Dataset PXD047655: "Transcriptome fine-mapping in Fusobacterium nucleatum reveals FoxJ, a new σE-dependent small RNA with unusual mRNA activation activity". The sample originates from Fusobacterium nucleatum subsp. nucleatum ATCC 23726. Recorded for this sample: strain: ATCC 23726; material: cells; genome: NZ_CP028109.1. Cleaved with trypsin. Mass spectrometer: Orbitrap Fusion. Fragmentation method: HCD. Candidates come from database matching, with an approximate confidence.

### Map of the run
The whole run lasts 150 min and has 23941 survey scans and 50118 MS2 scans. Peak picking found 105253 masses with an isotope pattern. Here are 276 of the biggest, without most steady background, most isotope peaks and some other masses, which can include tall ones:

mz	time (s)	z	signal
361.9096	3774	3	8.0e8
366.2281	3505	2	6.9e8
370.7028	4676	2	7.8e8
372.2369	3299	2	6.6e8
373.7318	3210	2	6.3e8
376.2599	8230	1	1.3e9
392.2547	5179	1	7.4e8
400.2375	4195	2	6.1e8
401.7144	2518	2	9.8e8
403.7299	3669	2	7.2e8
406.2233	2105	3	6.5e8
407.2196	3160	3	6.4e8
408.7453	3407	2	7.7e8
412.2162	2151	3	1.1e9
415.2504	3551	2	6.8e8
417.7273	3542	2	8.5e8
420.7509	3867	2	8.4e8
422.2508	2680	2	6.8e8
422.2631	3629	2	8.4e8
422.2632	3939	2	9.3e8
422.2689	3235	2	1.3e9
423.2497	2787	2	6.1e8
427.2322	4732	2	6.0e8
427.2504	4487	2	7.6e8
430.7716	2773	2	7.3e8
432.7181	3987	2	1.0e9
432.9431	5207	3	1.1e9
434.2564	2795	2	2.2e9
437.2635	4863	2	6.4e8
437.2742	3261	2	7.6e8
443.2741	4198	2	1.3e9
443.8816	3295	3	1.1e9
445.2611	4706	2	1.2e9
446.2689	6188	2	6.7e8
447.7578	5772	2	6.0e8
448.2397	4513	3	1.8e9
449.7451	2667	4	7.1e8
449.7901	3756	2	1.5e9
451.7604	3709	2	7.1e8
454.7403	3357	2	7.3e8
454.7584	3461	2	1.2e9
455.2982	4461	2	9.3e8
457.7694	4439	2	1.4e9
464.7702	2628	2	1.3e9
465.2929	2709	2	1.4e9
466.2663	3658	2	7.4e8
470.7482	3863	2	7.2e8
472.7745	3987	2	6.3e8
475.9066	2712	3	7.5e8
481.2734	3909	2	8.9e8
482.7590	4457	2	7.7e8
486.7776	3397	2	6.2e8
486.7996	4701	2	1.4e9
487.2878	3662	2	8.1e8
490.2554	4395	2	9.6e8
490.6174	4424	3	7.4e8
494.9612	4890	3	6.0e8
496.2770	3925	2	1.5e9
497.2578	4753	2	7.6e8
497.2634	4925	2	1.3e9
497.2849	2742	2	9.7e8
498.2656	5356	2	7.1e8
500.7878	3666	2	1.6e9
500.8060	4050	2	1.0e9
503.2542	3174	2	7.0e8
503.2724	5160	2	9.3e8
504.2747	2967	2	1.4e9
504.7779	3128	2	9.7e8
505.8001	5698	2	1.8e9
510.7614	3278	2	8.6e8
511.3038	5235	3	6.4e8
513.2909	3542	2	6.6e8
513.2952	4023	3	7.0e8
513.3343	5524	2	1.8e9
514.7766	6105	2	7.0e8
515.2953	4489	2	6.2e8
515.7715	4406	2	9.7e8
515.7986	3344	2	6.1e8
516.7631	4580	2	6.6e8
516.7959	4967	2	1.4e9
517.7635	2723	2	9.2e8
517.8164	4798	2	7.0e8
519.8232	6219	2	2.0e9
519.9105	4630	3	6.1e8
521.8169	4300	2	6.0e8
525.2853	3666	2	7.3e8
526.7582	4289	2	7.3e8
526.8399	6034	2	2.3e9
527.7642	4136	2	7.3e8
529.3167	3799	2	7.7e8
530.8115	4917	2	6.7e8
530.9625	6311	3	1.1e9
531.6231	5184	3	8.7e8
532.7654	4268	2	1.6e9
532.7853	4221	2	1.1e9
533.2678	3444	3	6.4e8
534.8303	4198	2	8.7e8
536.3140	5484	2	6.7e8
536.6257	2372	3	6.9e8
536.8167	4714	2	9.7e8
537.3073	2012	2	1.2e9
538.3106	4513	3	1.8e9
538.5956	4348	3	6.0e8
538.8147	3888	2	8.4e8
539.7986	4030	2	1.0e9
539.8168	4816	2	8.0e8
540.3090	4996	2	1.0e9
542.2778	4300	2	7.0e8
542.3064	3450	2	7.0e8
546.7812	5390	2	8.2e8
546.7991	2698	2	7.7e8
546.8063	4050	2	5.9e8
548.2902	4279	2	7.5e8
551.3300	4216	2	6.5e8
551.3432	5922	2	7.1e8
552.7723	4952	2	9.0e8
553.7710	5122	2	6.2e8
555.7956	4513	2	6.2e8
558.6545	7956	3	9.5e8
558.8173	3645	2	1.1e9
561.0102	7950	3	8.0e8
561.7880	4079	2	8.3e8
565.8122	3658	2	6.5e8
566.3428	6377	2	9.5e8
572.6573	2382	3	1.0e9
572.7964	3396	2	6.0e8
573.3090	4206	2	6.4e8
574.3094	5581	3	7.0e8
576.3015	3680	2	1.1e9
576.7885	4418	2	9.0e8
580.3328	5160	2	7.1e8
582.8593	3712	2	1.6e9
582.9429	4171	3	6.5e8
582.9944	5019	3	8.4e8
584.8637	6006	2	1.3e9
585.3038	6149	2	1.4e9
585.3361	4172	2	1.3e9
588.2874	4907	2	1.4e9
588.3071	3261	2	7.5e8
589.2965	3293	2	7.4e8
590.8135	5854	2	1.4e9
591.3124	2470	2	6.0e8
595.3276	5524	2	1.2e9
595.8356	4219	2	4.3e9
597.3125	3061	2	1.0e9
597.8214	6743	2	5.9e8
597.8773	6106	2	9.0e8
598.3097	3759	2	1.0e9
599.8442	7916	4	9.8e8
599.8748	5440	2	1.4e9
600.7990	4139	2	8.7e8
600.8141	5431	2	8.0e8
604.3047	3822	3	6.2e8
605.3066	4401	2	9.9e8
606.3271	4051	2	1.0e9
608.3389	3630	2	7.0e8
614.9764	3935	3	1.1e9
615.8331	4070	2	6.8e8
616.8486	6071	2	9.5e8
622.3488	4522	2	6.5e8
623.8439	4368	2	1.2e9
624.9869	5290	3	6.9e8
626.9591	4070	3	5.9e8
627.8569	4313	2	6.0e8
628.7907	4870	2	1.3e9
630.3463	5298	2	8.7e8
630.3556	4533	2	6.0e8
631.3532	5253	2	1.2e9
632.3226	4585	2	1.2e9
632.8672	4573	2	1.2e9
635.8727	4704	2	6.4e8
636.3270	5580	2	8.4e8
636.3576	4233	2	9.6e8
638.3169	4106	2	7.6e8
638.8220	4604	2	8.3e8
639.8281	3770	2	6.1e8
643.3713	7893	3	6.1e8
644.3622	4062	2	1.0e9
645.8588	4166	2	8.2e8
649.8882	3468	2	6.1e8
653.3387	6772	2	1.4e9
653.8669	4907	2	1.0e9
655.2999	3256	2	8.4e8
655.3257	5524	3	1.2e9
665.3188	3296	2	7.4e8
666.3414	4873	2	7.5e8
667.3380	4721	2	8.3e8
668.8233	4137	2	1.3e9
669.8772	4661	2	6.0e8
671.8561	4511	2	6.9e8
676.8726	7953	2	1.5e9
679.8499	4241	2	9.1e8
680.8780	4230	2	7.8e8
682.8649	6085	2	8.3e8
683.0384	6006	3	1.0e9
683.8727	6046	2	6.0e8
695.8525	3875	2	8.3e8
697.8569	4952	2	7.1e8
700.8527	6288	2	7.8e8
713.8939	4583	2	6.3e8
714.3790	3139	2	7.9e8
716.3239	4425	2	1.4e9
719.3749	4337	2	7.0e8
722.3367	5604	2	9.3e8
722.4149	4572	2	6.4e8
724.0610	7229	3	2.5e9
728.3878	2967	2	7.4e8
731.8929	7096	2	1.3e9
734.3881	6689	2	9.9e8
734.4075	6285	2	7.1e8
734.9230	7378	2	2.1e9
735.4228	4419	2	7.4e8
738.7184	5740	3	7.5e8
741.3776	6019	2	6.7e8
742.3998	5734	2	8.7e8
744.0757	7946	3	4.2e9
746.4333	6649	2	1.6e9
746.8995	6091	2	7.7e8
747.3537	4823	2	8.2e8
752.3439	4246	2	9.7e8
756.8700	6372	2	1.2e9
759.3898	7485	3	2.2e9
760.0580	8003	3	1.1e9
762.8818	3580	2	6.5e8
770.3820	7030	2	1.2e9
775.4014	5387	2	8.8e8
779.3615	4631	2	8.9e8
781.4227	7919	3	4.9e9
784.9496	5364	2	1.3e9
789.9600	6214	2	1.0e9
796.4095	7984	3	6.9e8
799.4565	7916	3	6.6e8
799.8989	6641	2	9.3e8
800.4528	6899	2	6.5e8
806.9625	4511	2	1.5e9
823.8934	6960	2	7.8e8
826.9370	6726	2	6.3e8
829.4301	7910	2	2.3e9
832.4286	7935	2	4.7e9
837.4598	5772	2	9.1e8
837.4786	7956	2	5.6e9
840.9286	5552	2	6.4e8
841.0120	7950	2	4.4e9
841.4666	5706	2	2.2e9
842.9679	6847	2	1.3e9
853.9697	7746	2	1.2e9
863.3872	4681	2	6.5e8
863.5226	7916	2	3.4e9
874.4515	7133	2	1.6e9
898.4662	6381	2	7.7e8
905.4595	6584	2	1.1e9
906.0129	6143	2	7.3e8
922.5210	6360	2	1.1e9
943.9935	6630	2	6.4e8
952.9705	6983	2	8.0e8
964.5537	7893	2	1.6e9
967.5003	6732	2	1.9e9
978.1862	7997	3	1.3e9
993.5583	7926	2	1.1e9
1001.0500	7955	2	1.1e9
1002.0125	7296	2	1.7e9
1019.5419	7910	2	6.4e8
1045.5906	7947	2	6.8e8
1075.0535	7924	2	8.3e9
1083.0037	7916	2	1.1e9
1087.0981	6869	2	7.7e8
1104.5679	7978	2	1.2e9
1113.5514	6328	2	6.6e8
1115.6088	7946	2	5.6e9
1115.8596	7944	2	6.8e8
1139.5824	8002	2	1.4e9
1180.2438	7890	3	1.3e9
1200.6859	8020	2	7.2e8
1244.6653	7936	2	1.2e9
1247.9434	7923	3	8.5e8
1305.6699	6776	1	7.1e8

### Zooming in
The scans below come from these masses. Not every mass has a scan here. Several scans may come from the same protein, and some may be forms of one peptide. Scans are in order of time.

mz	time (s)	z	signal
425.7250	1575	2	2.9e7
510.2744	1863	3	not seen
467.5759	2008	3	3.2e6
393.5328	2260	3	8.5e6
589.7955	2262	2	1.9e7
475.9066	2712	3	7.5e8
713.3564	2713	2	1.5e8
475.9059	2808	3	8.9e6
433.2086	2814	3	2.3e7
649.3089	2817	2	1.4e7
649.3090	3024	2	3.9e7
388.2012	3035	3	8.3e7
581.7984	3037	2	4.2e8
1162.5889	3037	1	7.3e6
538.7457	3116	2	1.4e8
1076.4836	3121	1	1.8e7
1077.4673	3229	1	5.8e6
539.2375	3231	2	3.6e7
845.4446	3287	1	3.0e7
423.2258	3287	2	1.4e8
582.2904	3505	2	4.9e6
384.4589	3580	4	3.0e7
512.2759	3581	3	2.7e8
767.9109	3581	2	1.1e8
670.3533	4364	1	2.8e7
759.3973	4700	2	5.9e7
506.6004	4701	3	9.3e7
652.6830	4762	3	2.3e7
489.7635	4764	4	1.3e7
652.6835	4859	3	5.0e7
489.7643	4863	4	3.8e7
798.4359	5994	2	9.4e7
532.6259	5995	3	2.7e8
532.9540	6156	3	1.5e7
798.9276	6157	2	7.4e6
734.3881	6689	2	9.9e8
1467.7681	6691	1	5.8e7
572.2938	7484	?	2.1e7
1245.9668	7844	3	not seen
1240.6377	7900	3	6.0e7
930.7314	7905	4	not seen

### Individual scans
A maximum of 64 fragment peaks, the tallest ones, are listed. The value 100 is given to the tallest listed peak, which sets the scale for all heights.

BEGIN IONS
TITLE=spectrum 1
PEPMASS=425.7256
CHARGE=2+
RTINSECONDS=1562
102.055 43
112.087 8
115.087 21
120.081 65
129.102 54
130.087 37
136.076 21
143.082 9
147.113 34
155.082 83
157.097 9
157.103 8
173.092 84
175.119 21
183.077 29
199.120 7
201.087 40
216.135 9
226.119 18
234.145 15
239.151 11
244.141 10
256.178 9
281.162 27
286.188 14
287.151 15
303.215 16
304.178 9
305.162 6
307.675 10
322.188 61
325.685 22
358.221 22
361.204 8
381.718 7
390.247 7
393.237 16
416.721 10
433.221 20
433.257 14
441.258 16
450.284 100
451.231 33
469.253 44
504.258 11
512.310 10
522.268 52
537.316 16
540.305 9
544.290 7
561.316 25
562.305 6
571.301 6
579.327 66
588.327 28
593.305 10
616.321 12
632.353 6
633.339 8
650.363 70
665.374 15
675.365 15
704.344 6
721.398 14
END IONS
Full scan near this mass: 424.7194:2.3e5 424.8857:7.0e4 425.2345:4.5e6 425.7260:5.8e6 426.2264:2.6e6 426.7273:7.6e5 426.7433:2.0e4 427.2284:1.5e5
Match: EAAEFRK
Match confidence: 99%
Assignments: 102.06 a1, 112.09 imm R-NH3, 115.09 AA-CO internal, 120.08 imm F, 129.10 y1-H2O, 130.09 y1-NH3, 143.08 AA internal, 147.11 y1, 173.09 a2, 183.08 b2-H2O, 201.09 b2, 281.16 y4-H2O++, 286.19 y2-NH3, 303.22 y2, 304.18 FR internal, 325.69 y5++, 361.20 y6++, 416.72 prec-H2O++, 433.22 EFR internal, 433.26 y3-NH3, 450.28 y3, 504.26 AEFR internal, 561.32 y4-H2O, 562.31 y4-NH3, 579.33 y4, 632.35 y5-H2O, 633.34 y5-NH3, 650.36 y5, 704.34 b6, 721.40 y6

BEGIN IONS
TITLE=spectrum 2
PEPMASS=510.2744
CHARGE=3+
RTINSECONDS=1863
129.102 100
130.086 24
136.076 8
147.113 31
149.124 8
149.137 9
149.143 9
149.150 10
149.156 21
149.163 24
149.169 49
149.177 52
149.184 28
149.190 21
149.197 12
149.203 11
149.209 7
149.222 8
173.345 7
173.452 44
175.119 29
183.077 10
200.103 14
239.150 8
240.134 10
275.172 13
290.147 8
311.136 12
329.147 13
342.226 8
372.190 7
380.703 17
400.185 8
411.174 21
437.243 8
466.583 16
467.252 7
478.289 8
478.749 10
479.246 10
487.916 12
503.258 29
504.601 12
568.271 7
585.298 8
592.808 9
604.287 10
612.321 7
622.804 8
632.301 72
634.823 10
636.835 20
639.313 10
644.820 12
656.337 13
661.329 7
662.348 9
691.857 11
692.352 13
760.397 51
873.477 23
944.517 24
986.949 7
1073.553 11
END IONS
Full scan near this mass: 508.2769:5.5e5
Match: KQAQEAIKEQAER
Match confidence: 99%
Assignments: 175.12 y1, 239.15 b2-H2O, 240.13 b2-NH3, 311.14 AQE-H2O internal, 329.15 AQE internal, 372.19 y6-NH3++, 380.70 y6++, 400.19 AQEA internal, 437.24 y7++, 503.26 y4, 504.60 prec-NH3+++, 568.27 b5-NH3, 585.30 b5, 632.30 y5, 636.84 y11++, 639.31 b6-NH3, 656.34 b6, 691.86 y12-H2O++, 692.35 y12-NH3++, 760.40 y6, 873.48 y7, 944.52 y8, 1073.55 y9

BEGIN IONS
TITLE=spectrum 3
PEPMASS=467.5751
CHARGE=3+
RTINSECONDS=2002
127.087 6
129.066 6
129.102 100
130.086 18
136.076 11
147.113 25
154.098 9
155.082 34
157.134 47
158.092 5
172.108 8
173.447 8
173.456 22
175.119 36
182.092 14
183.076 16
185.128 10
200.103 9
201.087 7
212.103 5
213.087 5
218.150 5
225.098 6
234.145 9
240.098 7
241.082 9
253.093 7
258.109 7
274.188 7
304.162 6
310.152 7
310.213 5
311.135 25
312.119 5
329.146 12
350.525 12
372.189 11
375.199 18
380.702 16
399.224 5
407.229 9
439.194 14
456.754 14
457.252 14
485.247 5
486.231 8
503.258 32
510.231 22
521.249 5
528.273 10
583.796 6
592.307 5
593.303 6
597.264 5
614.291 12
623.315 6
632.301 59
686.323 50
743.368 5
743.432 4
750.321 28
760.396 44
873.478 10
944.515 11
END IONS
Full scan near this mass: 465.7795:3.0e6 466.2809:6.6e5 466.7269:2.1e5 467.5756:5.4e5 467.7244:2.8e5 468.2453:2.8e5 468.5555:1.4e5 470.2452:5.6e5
Against scan 2, the neutral mass is about 128.10 Da lighter. The peaks in common include that scan's y1, y4, y5, y6, y6++, y7 and y8.
Match: QAQEAIKEQAER
Match confidence: 99%
Assignments: 157.13 AI-CO internal, 158.09 y1-NH3, 172.11 a2, 175.12 y1, 182.09 b2-H2O, 183.08 b2-NH3, 185.13 AI internal, 200.10 b2, 201.09 EA internal, 240.10 QE-H2O internal, 258.11 QE internal, 304.16 y2, 310.15 b3-H2O, 311.14 b3-NH3, 329.15 AQE internal, 372.19 y6-NH3++, 375.20 y3, 380.70 y6++, 439.19 b4-H2O, 485.25 y4-H2O, 486.23 y4-NH3, 503.26 y4, 510.23 b5-H2O, 528.27 y9-H2O++, 592.31 y10-H2O++, 614.29 y5-H2O, 623.32 b6-H2O, 632.30 y5, 743.37 y6-NH3, 760.40 y6, 873.48 y7, 944.52 y8

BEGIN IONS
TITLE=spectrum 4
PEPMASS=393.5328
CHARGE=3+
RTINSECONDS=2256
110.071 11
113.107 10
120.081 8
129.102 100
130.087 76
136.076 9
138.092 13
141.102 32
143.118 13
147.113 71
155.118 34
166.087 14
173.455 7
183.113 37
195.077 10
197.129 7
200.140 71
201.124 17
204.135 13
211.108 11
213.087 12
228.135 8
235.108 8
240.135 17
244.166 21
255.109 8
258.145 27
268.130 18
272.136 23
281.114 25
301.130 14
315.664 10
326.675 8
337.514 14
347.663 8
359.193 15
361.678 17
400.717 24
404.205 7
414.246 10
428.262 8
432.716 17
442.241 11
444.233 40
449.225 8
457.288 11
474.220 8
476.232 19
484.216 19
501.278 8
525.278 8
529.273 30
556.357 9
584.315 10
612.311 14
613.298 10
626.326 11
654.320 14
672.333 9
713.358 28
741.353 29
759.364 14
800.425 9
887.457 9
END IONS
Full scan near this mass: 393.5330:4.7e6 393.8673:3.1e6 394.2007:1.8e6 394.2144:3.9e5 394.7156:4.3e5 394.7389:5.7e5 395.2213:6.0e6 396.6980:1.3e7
Match: NLSGIRDM(+15.99)EK
Match confidence: 99%
Assignments: 129.10 y1-H2O, 130.09 y1-NH3, 147.11 y1, 200.14 a2, 211.11 b2-NH3, 228.14 b2, 258.15 y2-H2O, 315.66 y5-CH4SO++, 347.66 y5++, 359.19 y3-CH4SO, 400.72 y7-CH4SO++, 404.21 y6++, 414.25 SGIR internal, 432.72 y7++, 442.24 GIRD internal, 444.23 y8-CH4SO++, 474.22 y4-CH4SO, 476.23 y8++, 800.43 y7-CH4SO, 887.46 y8-CH4SO

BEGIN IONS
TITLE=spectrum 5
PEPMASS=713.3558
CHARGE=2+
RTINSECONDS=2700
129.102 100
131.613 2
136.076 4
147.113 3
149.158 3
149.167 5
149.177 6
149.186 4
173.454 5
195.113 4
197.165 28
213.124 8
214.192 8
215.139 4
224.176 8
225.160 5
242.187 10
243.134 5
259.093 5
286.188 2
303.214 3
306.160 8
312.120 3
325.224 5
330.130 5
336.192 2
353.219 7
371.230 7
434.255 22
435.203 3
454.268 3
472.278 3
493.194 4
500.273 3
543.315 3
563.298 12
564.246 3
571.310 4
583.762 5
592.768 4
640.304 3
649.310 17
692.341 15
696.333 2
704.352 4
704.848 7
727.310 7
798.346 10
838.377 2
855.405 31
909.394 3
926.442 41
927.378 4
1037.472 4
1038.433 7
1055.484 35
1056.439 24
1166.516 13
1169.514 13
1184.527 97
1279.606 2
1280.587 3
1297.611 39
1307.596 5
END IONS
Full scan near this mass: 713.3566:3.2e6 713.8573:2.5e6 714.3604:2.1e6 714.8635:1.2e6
Match: KIEEAYEEMRK
Match confidence: 99%
Assignments: 129.10 y1-H2O, 136.08 imm Y, 147.11 y1, 214.19 a2, 215.14 IE-CO internal, 224.18 b2-H2O, 225.16 b2-NH3, 242.19 b2, 243.13 IE internal, 259.09 EE internal, 286.19 y2-NH3, 303.21 y2, 312.12 EEA-H2O internal, 330.13 EEA internal, 353.22 b3-H2O, 371.23 b3, 434.26 y3, 472.28 a4, 493.19 EEAY internal, 500.27 b4, 543.32 a5, 563.30 y4, 571.31 b5, 583.76 y9-H2O++, 592.77 y9++, 640.30 b10++, 649.31 y10++, 692.34 y5, 704.35 prec-H2O++, 704.85 prec-NH3++, 838.38 y6-NH3, 855.41 y6, 926.44 y7, 1037.47 y8-H2O, 1055.48 y8, 1166.52 y9-H2O, 1184.53 y9, 1279.61 b10, 1280.59 y10-NH3, 1297.61 y10

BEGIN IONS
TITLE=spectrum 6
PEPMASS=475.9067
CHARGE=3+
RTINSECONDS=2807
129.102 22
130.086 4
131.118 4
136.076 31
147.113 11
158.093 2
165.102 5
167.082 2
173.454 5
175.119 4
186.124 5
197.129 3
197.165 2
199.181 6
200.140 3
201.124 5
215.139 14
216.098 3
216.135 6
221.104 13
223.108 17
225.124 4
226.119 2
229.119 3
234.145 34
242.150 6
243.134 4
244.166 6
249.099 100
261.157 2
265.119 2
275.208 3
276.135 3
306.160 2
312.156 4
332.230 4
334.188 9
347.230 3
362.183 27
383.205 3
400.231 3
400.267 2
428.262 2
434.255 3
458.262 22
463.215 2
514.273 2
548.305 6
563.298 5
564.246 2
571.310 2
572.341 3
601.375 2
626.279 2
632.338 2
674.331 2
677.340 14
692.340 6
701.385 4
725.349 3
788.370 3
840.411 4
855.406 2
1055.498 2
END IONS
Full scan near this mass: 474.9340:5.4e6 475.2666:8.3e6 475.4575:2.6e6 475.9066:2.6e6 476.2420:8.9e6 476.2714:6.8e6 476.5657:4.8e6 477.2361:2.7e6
Same neutral mass as scan 5, at another charge, but 2 min later. The peaks in common include that scan's b5, y1, y3, y4, y5 and y6.
Match: KIEEAYEEMRK
Match confidence: 90%
Assignments: 129.10 y1-H2O, 130.09 y1-NH3, 136.08 imm Y, 147.11 y1, 434.26 y3, 563.30 y4, 571.31 b5, 674.33 y5-H2O, 692.34 y5, 855.41 y6
Another precursor seems to contribute: LQMSQYESEGKK/3 at m/z 476.57, with 242.15 b2, 275.21 y2, 332.23 y3, 548.31 y5, 840.41 y7, 1055.50 y9

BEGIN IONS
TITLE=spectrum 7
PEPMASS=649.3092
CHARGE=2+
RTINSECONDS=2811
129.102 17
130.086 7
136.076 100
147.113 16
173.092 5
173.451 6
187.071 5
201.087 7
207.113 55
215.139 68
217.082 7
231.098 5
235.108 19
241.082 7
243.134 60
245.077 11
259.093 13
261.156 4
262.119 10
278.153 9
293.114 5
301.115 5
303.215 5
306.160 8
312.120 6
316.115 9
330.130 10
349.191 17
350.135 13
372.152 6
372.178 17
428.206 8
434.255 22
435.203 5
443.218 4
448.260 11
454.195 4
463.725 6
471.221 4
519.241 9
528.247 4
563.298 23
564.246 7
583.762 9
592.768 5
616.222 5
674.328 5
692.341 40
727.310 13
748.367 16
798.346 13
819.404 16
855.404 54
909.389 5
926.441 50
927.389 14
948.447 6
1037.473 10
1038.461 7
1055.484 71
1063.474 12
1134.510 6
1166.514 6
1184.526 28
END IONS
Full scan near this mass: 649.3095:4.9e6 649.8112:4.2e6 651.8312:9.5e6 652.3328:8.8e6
Against scan 5, this peptide measures about 128.09 Da lighter. Shared peaks include scan 5's y3, y4, y5, y6, y7, y8, y9 and y9++. Shifted by that mass: that scan's b3 to 243.13 (b2 here), b4 to 372.18 (b3 here), b5 to 443.22 (b4 here).
Match: IEEAYEEMRK
Match confidence: 99%
Assignments: 129.10 y1-H2O, 130.09 y1-NH3, 136.08 imm Y, 147.11 y1, 173.09 EA-CO internal, 201.09 EA internal, 207.11 AY-CO internal, 215.14 a2, 231.10 EE-CO internal, 235.11 AY internal, 241.08 EE-H2O internal, 243.13 b2, 259.09 EE internal, 293.11 YE internal, 303.22 y2, 312.12 EEA-H2O internal, 330.13 EEA internal, 372.18 b3, 428.21 y6++, 434.26 y3, 443.22 b4, 463.73 y7++, 519.24 y8-H2O++, 528.25 y8++, 563.30 y4, 583.76 y9-H2O++, 592.77 y9++, 674.33 y5-H2O, 692.34 y5, 855.40 y6, 926.44 y7, 1037.47 y8-H2O, 1038.46 y8-NH3, 1055.48 y8, 1166.51 y9-H2O, 1184.53 y9

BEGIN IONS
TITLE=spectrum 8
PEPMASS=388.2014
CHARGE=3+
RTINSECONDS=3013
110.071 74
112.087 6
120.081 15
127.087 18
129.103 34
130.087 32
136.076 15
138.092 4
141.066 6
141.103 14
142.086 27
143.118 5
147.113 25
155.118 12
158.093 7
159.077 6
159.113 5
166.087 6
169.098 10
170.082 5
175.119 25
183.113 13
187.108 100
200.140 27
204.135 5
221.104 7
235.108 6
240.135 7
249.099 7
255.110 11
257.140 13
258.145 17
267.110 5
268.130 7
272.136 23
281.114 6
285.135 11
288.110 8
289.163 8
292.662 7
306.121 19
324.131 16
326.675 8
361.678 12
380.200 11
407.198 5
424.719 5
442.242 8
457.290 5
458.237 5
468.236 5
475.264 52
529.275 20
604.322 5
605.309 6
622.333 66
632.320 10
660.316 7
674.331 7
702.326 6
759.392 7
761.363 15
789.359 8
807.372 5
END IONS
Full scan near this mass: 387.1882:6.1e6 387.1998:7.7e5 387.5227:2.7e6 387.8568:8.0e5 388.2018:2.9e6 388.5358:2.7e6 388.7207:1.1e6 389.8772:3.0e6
Compared with scan 4, this peptide measures about 15.99 Da lighter. Shared peaks include that scan's y1. Moved by the same mass, divided by the ion's charge: scan 4's y7++ to 424.72, y8++ to 468.24.
Match: NLSGIRDMEK
Match confidence: 90%
Assignments: 112.09 imm R-NH3, 129.10 y1-H2O, 130.09 y1-NH3, 147.11 y1, 200.14 a2, 258.15 y2-H2O, 407.20 y3, 424.72 y7++, 468.24 y8++, 660.32 y5-H2O

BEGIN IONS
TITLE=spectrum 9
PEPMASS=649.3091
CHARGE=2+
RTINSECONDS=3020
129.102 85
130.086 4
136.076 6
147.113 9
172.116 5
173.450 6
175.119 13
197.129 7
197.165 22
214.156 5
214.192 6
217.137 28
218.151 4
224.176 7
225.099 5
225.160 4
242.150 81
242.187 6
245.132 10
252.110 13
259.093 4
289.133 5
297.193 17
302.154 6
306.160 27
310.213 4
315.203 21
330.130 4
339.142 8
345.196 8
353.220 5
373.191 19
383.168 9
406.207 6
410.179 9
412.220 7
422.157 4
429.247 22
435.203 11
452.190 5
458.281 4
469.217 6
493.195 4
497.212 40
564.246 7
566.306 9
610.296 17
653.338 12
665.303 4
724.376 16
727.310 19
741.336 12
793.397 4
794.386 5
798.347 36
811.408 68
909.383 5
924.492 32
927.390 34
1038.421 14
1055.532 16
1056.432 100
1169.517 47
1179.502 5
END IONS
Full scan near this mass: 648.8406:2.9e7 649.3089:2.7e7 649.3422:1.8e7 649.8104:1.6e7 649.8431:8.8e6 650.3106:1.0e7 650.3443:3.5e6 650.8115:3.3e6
Compared with scan 5, the neutral mass is about 128.09 Da lighter. Recurring here: scan 5's b2. Shifted by that mass: that scan's y2 to 175.12 (y1 here), y3 to 306.16 (y2 here), y4 to 435.20 (y3 here), y5 to 564.25 (y4 here), y6 to 727.31 (y5 here).
Match: KIEEAYEEMR
Match confidence: 99%
Assignments: 136.08 imm Y, 175.12 y1, 214.19 a2, 224.18 b2-H2O, 225.16 b2-NH3, 242.19 b2, 289.13 y2-NH3, 306.16 y2, 330.13 EEA internal, 353.22 b3-H2O, 422.16 YEE internal, 435.20 y3, 493.20 EEAY internal, 564.25 y4, 727.31 y5, 798.35 y6, 909.38 y7-H2O, 927.39 y7, 1038.42 y8-H2O, 1056.43 y8, 1169.52 y9
Another precursor seems to contribute: AGIMISASHNPAK/2 at m/z 648.84, with 147.11 y1, 218.15 y2, 242.15 b3, 315.20 y3, 373.19 b4, 429.25 y4, 566.31 y5, 653.34 y6, 724.38 y7, 811.41 y8, 924.49 y9, 1055.53 y10

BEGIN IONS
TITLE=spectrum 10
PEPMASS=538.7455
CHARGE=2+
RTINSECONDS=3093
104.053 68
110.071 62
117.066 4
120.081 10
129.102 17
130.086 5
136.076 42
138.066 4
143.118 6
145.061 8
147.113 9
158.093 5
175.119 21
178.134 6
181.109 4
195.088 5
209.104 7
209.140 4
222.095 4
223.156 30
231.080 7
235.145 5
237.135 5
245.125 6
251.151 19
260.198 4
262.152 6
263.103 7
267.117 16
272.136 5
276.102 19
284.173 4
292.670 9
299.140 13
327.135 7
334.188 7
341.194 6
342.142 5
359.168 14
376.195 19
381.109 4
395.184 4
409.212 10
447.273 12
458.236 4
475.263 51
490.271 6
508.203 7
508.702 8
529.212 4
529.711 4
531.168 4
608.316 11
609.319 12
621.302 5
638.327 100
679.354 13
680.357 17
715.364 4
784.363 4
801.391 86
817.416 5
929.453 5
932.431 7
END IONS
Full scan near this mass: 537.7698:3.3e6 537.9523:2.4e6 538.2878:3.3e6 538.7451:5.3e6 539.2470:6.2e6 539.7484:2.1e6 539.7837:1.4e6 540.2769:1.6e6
Match: SGMYYVNSR
Match confidence: 98%
Assignments: 104.05 imm M, 117.07 a2, 136.08 imm Y, 145.06 b2, 158.09 y1-NH3, 175.12 y1, 245.13 y2-NH3, 262.15 y2, 276.10 b3, 299.14 YY-CO internal, 327.14 YY internal, 359.17 y3-NH3, 376.20 y3, 458.24 y4-NH3, 475.26 y4, 621.30 y5-NH3, 638.33 y5, 784.36 y6-NH3, 801.39 y6, 932.43 y7

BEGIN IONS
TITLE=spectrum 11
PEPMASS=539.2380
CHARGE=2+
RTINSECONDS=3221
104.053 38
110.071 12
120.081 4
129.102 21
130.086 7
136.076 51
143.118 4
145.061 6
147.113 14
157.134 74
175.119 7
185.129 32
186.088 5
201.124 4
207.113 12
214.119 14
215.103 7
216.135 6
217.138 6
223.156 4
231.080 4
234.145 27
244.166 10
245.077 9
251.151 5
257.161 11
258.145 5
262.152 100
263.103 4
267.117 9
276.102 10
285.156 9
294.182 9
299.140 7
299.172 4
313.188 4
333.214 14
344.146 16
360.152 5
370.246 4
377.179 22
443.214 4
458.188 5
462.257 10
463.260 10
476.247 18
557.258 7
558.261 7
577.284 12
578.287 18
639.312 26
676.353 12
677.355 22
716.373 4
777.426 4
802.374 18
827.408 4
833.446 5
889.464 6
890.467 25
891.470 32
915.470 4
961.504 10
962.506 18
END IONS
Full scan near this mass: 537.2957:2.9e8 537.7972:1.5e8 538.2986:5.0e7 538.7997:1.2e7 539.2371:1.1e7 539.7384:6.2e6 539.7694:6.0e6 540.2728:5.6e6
Relative to scan 10, this peptide measures about 0.99 Da heavier. Shared peaks include that scan's b2, b3, y1 and y2. Shifted by that mass: that scan's y3 to 377.18, y4 to 476.25, y5 to 639.31, y6 to 802.37.
Match: SGMYYVN(+0.98)SR
Match confidence: 99%
Assignments: 104.05 imm M, 136.08 imm Y, 145.06 b2, 175.12 y1, 262.15 y2, 276.10 b3, 360.15 y3-NH3, 377.18 y3, 476.25 y4, 639.31 y5, 802.37 y6

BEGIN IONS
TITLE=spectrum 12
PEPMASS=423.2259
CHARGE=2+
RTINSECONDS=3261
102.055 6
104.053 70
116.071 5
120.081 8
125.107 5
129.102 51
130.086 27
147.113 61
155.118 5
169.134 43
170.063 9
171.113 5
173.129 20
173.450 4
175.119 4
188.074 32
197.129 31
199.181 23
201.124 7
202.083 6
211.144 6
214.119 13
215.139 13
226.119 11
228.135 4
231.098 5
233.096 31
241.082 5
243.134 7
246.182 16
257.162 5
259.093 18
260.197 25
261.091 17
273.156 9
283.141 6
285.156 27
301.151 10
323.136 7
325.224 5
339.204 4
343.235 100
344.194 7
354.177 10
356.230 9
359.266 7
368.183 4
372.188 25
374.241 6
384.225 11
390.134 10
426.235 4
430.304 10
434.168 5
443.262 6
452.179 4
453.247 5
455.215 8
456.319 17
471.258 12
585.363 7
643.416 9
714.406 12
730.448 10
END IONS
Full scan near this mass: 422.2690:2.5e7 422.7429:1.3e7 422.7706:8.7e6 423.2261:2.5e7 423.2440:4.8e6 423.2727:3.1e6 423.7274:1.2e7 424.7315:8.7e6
Match: MEELPVK
Match confidence: 99%
Assignments: 102.06 imm E, 104.05 imm M, 129.10 y1-H2O, 130.09 y1-NH3, 147.11 y1, 233.10 a2, 246.18 y2, 261.09 b2, 325.22 y3-H2O, 343.24 y3, 390.13 b3, 456.32 y4, 585.36 y5, 714.41 y6

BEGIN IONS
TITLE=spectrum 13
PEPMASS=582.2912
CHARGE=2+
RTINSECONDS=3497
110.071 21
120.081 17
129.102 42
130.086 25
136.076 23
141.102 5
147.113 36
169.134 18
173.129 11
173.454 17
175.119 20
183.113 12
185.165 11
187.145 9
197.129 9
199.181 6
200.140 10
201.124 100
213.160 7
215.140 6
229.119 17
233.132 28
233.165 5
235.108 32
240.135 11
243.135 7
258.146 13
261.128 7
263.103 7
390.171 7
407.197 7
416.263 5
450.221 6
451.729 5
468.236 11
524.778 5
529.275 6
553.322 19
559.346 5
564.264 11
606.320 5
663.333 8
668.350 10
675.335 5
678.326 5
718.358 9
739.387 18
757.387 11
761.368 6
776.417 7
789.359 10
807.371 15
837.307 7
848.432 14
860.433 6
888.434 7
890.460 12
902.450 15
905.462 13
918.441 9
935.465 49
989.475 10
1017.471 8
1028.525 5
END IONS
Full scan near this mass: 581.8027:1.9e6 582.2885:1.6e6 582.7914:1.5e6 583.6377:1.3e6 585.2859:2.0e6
Relative to scan 8, the neutral mass is about 0.99 Da heavier. The peaks in common include scan 8's y1, y3 and y8++.
Match: N(+0.98)LSGIRDMEK
Match confidence: 99%
Assignments: 129.10 y1-H2O, 130.09 y1-NH3, 147.11 y1, 201.12 a2, 229.12 b2, 258.15 y2-H2O, 390.17 y3-NH3, 407.20 y3, 468.24 y8++, 524.78 y9++, 678.33 y5, 757.39 b7, 848.43 y7, 860.43 a8, 888.43 b8, 918.44 y8-NH3, 935.47 y8, 989.48 a9, 1017.47 b9

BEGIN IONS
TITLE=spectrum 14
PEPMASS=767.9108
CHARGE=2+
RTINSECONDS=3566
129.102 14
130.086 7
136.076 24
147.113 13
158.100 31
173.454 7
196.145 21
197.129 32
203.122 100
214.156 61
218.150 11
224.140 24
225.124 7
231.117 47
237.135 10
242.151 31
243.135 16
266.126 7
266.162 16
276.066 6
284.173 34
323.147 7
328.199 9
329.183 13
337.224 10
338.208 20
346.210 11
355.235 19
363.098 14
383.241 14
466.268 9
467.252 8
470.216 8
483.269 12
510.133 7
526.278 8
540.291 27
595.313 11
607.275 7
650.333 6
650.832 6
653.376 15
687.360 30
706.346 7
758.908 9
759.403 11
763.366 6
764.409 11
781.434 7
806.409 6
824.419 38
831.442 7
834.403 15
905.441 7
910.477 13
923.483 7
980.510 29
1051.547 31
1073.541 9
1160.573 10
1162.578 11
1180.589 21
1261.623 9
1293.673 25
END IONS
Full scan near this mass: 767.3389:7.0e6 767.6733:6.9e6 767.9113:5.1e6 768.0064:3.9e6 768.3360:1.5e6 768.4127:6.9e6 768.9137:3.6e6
Match: QLLEAGVHFGHQAK
Match confidence: 99%
Assignments: 129.10 y1-H2O, 130.09 y1-NH3, 147.11 y1, 214.16 a2, 218.15 y2, 224.14 b2-H2O, 225.12 b2-NH3, 237.14 VH internal, 242.15 b2, 243.14 LE internal, 266.13 HQ internal, 323.15 GHQ internal, 328.20 y3-H2O, 329.18 y3-NH3, 337.22 b3-H2O, 338.21 b3-NH3, 346.21 y3, 355.24 b3, 466.27 b4-H2O, 467.25 b4-NH3, 470.22 FGHQ internal, 483.27 y4, 526.28 y10++, 540.29 y5, 595.31 b11++, 650.33 b12-H2O++, 650.83 b12-NH3++, 687.36 y6, 758.91 prec-H2O++, 759.40 prec-NH3++, 824.42 y7, 831.44 b8-NH3, 923.48 y8, 980.51 y9, 1051.55 y10, 1162.58 y11-H2O, 1180.59 y11, 1293.67 y12
Another precursor seems to contribute: MVISC(+57.02)DM(+15.99)GETSYEQGNVVHK/3 at m/z 767.34, with 231.12 b2, 284.17 y2, 383.24 y3, 653.38 y6, 781.43 y7, 910.48 y8, 1073.54 y9, 1160.57 y10, 1261.62 y11

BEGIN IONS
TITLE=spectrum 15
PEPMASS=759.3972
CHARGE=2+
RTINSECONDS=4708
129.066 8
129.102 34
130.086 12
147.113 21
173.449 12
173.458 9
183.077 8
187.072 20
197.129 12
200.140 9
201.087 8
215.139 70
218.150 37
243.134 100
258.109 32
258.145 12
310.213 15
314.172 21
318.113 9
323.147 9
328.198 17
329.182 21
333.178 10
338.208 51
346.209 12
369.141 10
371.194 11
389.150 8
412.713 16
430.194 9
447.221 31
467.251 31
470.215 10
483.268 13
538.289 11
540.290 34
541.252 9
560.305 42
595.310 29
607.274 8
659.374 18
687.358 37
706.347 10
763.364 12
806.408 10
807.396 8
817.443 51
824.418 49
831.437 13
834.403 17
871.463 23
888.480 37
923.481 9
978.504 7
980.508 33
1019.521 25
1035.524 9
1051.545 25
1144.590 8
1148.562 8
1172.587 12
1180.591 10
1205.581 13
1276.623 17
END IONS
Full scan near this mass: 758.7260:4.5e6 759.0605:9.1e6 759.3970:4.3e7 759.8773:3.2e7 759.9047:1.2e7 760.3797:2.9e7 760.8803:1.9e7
Against scan 14, the neutral mass is about 17.03 Da lighter. The peaks in common include that scan's y4, y5, y6, y7, y8, y9, y10 and y11. Shifted by that mass: that scan's b3 to 338.21.
Match: (-17.03)-QLLEAGVHFGHQAK
Match confidence: 99%
Assignments: 129.07 AG internal, 129.10 y1-H2O, 130.09 y1-NH3, 147.11 y1, 183.08 EA-H2O internal, 197.13 a2, 200.14 y2-H2O, 201.09 EA internal, 215.14 LE-CO internal, 218.15 y2, 243.13 LE internal, 258.11 EAG internal, 310.21 a3, 314.17 LEA internal, 323.15 GHQ internal, 328.20 y3-H2O, 329.18 y3-NH3, 338.21 b3, 346.21 y3, 371.19 LEAG internal, 412.71 y7++, 467.25 b4, 470.22 FGHQ internal, 483.27 y4, 538.29 b5, 540.29 y5, 595.31 b6, 687.36 y6, 807.40 y7-NH3, 824.42 y7, 831.44 b8, 923.48 y8, 978.50 b9, 980.51 y9, 1035.52 b10, 1051.55 y10, 1144.59 a11, 1172.59 b11, 1180.59 y11

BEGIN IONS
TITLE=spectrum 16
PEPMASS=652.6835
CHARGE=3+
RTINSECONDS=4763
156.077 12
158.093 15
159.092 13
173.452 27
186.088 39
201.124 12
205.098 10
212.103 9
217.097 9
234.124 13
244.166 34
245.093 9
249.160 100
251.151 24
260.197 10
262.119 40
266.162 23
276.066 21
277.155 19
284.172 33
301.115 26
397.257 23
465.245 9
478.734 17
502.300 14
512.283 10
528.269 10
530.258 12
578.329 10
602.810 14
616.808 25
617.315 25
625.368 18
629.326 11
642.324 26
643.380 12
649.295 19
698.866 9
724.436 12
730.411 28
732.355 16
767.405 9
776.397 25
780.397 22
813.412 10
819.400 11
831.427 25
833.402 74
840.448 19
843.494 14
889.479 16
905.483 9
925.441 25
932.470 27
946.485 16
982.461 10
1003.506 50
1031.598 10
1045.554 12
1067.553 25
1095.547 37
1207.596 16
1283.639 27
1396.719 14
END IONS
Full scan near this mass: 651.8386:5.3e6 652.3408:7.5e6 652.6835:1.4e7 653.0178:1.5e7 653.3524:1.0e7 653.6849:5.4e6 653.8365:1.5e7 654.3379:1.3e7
Match: YIFTERN(+0.98)GIHVIDLHK
Match confidence: 95%
Assignments: 249.16 a2, 266.16 y2-H2O, 277.16 b2, 284.17 y2, 397.26 y3, 465.25 HVID internal, 512.28 y4, 616.81 b10++, 617.32 b10++ iso1, 625.37 y5, 724.44 y6, 780.40 b13++, 840.45 y14++, 925.44 b7, 982.46 b8, 1031.60 y9, 1067.55 a9, 1095.55 b9

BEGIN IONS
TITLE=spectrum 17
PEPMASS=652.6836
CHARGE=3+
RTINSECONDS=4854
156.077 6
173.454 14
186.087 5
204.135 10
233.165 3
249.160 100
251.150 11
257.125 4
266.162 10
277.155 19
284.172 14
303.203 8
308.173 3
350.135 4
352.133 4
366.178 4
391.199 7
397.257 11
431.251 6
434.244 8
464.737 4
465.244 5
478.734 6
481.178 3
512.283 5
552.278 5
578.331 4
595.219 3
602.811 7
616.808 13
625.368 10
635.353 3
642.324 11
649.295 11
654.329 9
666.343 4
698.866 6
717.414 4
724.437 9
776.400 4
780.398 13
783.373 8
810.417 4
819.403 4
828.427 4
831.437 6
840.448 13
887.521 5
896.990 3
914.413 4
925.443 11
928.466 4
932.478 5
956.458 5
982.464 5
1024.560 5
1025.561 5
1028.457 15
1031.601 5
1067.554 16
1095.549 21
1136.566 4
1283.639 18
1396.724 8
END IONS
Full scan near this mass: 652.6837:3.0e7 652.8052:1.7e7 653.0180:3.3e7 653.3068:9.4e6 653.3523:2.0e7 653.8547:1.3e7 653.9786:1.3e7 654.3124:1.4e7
The same precursor as scan 16, but 2 min later. The peaks in common include scan 16's b13++, y2, y3, y4, y5, y6, y9 and y14++.
Match: YIFTERN(+0.98)GIHVIDLHK
Match confidence: 98%
Assignments: 249.16 a2, 251.15 IH internal, 266.16 y2-H2O, 277.16 b2, 284.17 y2, 308.17 GIH internal, 366.18 DLH internal, 397.26 y3, 431.25 y7++, 465.24 HVID internal, 512.28 y4, 616.81 b10++, 625.37 y5, 666.34 b11++, 724.44 y6, 780.40 b13++, 810.42 b6, 828.43 b14-NH3++, 831.44 y14-H2O++, 840.45 y14++, 896.99 y15++, 925.44 b7, 982.46 b8, 1031.60 y9, 1067.55 a9, 1095.55 b9

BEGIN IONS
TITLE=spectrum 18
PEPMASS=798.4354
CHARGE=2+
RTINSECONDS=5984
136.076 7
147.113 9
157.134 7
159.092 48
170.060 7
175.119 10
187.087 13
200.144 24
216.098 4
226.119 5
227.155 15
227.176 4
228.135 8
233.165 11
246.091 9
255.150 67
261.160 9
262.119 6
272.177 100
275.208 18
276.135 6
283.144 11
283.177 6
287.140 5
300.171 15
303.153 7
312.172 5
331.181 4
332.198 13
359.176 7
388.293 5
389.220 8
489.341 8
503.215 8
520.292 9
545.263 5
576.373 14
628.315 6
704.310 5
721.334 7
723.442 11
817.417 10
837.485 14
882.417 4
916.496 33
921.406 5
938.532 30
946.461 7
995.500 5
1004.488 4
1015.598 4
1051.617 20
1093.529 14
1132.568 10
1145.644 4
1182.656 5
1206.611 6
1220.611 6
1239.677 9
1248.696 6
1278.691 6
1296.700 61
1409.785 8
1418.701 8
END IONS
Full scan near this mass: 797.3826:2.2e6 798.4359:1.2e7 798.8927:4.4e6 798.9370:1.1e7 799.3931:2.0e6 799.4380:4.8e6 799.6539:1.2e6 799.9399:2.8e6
Match: WLGGMLTNFSTIKK
Match confidence: 99%
Assignments: 147.11 y1, 159.09 imm W, 216.10 TN internal, 228.14 LGG internal, 246.09 GGM internal, 262.12 NF internal, 272.18 a2, 275.21 y2, 300.17 b2, 359.18 LGGM internal, 388.29 y3, 489.34 y4, 576.37 y5, 723.44 y6, 837.49 y7, 938.53 y8, 1051.62 y9, 1182.66 y10, 1239.68 y11, 1278.69 y12-H2O, 1296.70 y12, 1409.79 y13

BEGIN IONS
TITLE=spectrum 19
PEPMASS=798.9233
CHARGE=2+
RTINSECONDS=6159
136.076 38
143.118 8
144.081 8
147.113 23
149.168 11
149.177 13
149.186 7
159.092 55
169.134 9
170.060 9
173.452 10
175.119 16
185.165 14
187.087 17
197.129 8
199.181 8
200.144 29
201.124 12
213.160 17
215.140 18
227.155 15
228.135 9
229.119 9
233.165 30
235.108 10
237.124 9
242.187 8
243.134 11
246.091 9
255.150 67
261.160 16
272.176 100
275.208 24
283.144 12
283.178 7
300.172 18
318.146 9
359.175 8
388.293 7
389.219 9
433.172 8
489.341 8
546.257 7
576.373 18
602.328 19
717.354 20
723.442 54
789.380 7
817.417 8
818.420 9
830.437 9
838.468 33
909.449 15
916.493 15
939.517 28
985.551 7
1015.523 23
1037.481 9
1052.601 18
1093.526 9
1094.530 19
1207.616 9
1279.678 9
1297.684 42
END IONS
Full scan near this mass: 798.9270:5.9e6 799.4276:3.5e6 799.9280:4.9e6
Relative to scan 18, this peptide measures about 0.98 Da heavier. Recurring here: that scan's b2, y1, y2, y3, y4, y5 and y6. Moved by the same mass: scan 18's y7 to 838.47, y8 to 939.52, y9 to 1052.60, y12 to 1297.68.
Match: WLGGMLTN(+0.98)FSTIKK
Match confidence: 99%
Assignments: 147.11 y1, 159.09 imm W, 197.13 LT-H2O internal, 215.14 LT internal, 228.14 LGG internal, 235.11 FS internal, 242.19 IK internal, 246.09 GGM internal, 272.18 a2, 275.21 y2, 300.17 b2, 359.18 LGGM internal, 388.29 y3, 489.34 y4, 576.37 y5, 723.44 y6, 838.47 y7, 939.52 y8, 1052.60 y9, 1279.68 y12-H2O, 1297.68 y12

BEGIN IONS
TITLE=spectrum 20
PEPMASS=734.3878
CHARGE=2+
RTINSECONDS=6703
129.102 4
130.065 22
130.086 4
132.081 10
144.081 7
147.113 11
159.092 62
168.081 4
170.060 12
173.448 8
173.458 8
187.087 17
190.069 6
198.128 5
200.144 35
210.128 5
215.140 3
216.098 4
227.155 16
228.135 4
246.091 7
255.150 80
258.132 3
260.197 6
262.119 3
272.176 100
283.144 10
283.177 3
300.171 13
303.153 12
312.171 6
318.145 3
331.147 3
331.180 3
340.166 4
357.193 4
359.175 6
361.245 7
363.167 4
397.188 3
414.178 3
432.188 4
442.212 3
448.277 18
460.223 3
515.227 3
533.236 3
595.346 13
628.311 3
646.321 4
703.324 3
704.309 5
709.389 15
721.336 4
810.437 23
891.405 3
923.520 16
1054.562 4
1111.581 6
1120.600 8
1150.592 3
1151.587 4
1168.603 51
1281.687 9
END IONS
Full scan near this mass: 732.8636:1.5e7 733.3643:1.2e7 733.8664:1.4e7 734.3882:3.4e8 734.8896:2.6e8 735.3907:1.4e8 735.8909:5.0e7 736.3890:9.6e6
Against scan 18, this peptide measures about 128.10 Da lighter. Recurring here: scan 18's b2 and y1. Shifted by that mass: that scan's y3 to 260.20 (y2 here), y4 to 361.25 (y3 here), y5 to 448.28 (y4 here), y6 to 595.35 (y5 here), y7 to 709.39 (y6 here).
Match: WLGGMLTNFSTIK
Match confidence: 99%
Assignments: 129.10 y1-H2O, 130.09 y1-NH3, 147.11 y1, 159.09 imm W, 215.14 LT internal, 216.10 TN internal, 228.14 LGG internal, 246.09 GGM internal, 260.20 y2, 262.12 NF internal, 272.18 a2, 300.17 b2, 357.19 b3, 359.18 LGGM internal, 361.25 y3, 363.17 TNF internal, 448.28 y4, 460.22 MLTN internal, 595.35 y5, 709.39 y6, 810.44 y7, 923.52 y8, 1054.56 y9, 1111.58 y10, 1150.59 y11-H2O, 1151.59 y11-NH3, 1168.60 y11, 1281.69 y12

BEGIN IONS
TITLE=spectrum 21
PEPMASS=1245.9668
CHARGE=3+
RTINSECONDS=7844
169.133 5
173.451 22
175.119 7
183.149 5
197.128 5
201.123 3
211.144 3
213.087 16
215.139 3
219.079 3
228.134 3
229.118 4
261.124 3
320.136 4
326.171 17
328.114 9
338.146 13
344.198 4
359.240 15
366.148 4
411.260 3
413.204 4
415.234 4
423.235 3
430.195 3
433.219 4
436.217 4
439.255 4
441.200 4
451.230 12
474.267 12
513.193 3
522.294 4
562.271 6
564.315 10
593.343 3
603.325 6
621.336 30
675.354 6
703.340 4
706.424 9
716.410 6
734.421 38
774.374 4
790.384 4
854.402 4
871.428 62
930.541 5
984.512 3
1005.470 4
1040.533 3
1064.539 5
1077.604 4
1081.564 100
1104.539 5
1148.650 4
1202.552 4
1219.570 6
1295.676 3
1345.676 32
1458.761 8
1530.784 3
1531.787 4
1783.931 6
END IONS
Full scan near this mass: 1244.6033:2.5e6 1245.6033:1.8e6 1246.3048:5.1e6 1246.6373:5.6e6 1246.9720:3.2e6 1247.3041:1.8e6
Match: EAHLLGIPVFAM(+15.99)IDTNVDPDLITYPIPANDDAIR
Match confidence: 99%
Assignments: 169.13 PV-CO internal, 175.12 y1, 183.15 IP-CO internal, 197.13 PV internal, 201.12 ID-CO internal, 211.14 IP internal, 213.09 DP internal, 215.14 IT internal, 219.08 AM(+15.99) internal, 229.12 ID internal, 261.12 YP internal, 320.14 b3-H2O, 326.17 PDL internal, 328.11 DPD internal, 338.15 b3, 344.20 PVF internal, 359.24 y3, 366.15 FAM(+15.99) internal, 415.23 PVFA internal, 423.24 a4, 430.20 DTNV internal, 433.22 b4-H2O, 436.22 y8++, 439.26 PDLI internal, 441.20 DPDL internal, 451.23 b4, 474.27 y4, 513.19 PANDD internal, 562.27 PVFAM(+15.99) internal, 564.32 b5, 593.34 a6, 603.33 b6-H2O, 621.34 b6, 675.35 PVFAM(+15.99)I internal, 703.34 y6, 706.42 a7, 716.41 b7-H2O, 734.42 b7, 774.37 y7, 854.40 y8-NH3, 871.43 y8, 930.54 b9, 984.51 y9, 1064.54 y10-NH3, 1077.60 b10, 1081.56 y10, 1148.65 b11, 1295.68 b12, 1345.68 y12, 1458.76 y13, 1783.93 y16

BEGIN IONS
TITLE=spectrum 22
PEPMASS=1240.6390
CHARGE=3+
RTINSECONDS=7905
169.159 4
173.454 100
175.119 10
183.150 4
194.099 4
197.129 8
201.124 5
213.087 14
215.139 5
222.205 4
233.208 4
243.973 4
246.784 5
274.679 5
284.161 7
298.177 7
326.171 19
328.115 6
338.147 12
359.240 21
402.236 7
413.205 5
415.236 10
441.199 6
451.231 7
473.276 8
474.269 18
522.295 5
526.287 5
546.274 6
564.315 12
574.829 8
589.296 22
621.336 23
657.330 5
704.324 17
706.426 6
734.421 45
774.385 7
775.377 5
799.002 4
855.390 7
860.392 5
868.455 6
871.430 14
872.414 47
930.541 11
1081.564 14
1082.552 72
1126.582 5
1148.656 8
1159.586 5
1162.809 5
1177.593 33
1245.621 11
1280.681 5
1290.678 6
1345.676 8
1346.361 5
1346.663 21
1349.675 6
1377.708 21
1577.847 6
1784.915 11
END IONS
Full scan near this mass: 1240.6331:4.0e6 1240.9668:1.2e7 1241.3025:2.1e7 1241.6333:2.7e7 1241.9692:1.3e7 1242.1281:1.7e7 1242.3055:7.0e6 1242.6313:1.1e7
Relative to scan 21, this peptide measures about 15.98 Da lighter. The peaks in common include that scan's b9, b11, y1, y3, y4, y8, y10 and y12.
Match: EAHLLGIPVFAMIDTNVDPDLITYPIPANDDAIR
Match confidence: 90%
Assignments: 175.12 y1, 326.17 PDL internal, 328.12 DPD internal, 338.15 b3, 359.24 y3, 415.24 PVFA internal, 441.20 DPDL internal, 451.23 b4, 474.27 y4, 546.27 PVFAM internal, 564.32 b5, 574.83 b11++, 589.30 y5, 621.34 b6, 706.43 a7, 734.42 b7, 871.43 y8, 930.54 b9, 1081.56 y10, 1148.66 b11, 1345.68 y12

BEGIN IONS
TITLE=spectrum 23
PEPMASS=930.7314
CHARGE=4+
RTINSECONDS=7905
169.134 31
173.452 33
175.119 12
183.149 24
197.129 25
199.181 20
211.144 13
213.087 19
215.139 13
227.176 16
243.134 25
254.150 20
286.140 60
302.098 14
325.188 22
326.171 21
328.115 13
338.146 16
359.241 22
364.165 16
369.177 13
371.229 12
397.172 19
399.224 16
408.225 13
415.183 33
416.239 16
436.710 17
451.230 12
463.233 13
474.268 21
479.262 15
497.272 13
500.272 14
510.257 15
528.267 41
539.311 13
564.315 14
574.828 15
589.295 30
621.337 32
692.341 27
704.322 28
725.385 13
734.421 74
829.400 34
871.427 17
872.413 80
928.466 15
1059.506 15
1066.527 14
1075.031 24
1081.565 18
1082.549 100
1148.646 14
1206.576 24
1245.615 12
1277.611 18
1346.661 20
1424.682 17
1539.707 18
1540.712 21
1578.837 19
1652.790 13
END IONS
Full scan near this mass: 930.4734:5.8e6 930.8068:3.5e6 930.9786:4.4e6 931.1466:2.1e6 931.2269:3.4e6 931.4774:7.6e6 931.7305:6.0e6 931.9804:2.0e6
Same neutral mass as scan 22, in a different charge state and at about the same time. Shared peaks include scan 22's b11, b11++, y1, y3, y4, y5, y8 and y10.
Match: EAHLLGIPVFAMIDTNVDPDLITYPIPANDDAIR
Match confidence: 90%
Assignments: 175.12 y1, 302.10 DDA internal, 326.17 PDL internal, 328.12 DPD internal, 338.15 b3, 359.24 y3, 415.18 DDAI internal, 416.24 b8++, 451.23 b4, 474.27 y4, 539.31 b10++, 564.32 b5, 574.83 b11++, 589.30 y5, 621.34 b6, 734.42 b7, 871.43 y8, 1066.53 b20-NH3++, 1075.03 b20++, 1081.57 y10, 1148.65 b11

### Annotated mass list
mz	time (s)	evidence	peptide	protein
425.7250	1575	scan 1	EAAEFRK	rpsB
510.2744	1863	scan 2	KQAQEAIKEQAER	rpsB
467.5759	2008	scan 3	QAQEAIKEQAER	rpsB
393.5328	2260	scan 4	NLSGIRDM(+15.99)EK	rpsB
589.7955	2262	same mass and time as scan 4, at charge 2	NLSGIRDM(+15.99)EK	rpsB
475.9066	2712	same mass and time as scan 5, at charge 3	KIEEAYEEMRK	rpsB
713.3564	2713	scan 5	KIEEAYEEMRK	rpsB
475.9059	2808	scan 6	KIEEAYEEMRK	rpsB
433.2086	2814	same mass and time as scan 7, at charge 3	IEEAYEEMRK	rpsB
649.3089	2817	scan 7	IEEAYEEMRK	rpsB
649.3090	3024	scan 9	KIEEAYEEMR	rpsB
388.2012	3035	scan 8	NLSGIRDMEK	rpsB
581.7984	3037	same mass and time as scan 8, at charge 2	NLSGIRDMEK	rpsB
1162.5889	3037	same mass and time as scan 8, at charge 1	NLSGIRDMEK	rpsB
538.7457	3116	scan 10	SGMYYVNSR	rpsB
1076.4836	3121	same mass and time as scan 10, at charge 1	SGMYYVNSR	rpsB
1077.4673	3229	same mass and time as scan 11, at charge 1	SGMYYVN(+0.98)SR	rpsB
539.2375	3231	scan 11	SGMYYVN(+0.98)SR	rpsB
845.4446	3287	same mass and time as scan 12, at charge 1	MEELPVK	rpsB
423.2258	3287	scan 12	MEELPVK	rpsB
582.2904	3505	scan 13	N(+0.98)LSGIRDMEK	rpsB
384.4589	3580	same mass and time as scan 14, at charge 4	QLLEAGVHFGHQAK	rpsB
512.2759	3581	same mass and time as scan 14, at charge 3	QLLEAGVHFGHQAK	rpsB
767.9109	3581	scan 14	QLLEAGVHFGHQAK	rpsB
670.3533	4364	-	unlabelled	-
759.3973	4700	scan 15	(-17.03)-QLLEAGVHFGHQAK	rpsB
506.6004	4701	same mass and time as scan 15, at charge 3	(-17.03)-QLLEAGVHFGHQAK	rpsB
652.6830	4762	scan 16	YIFTERN(+0.98)GIHVIDLHK	rpsB
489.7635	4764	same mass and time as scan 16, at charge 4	YIFTERN(+0.98)GIHVIDLHK	rpsB
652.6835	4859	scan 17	YIFTERN(+0.98)GIHVIDLHK	rpsB
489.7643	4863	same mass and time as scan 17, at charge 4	YIFTERN(+0.98)GIHVIDLHK	rpsB
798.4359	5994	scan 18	WLGGMLTNFSTIKK	rpsB
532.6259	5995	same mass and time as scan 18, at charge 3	WLGGMLTNFSTIKK	rpsB
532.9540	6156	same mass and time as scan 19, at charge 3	WLGGMLTN(+0.98)FSTIKK	rpsB
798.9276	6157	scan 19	WLGGMLTN(+0.98)FSTIKK	rpsB
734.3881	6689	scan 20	WLGGMLTNFSTIK	rpsB
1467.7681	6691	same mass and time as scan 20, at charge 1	WLGGMLTNFSTIK	rpsB
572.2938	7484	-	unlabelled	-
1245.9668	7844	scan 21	EAHLLGIPVFAM(+15.99)IDTNVDPDLITYPIPANDDAIR	rpsB
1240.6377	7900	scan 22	EAHLLGIPVFAMIDTNVDPDLITYPIPANDDAIR	rpsB
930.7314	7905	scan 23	EAHLLGIPVFAMIDTNVDPDLITYPIPANDDAIR	rpsB

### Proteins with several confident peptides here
- Scans 1, 2, 3, 4, 5, 6, 7, 8, 9, 10, 11, 12, 13, 14, 15, 16, 17, 18, 19, 20, 21, 22 and 23: 14 peptides of Small ribosomal subunit protein uS2 (rpsB, Q8RIH7). These scans cover residues 8-21, 30-45, 49-59, 74-109, 134-140, 148-157 and 169-209 of its 247 residues.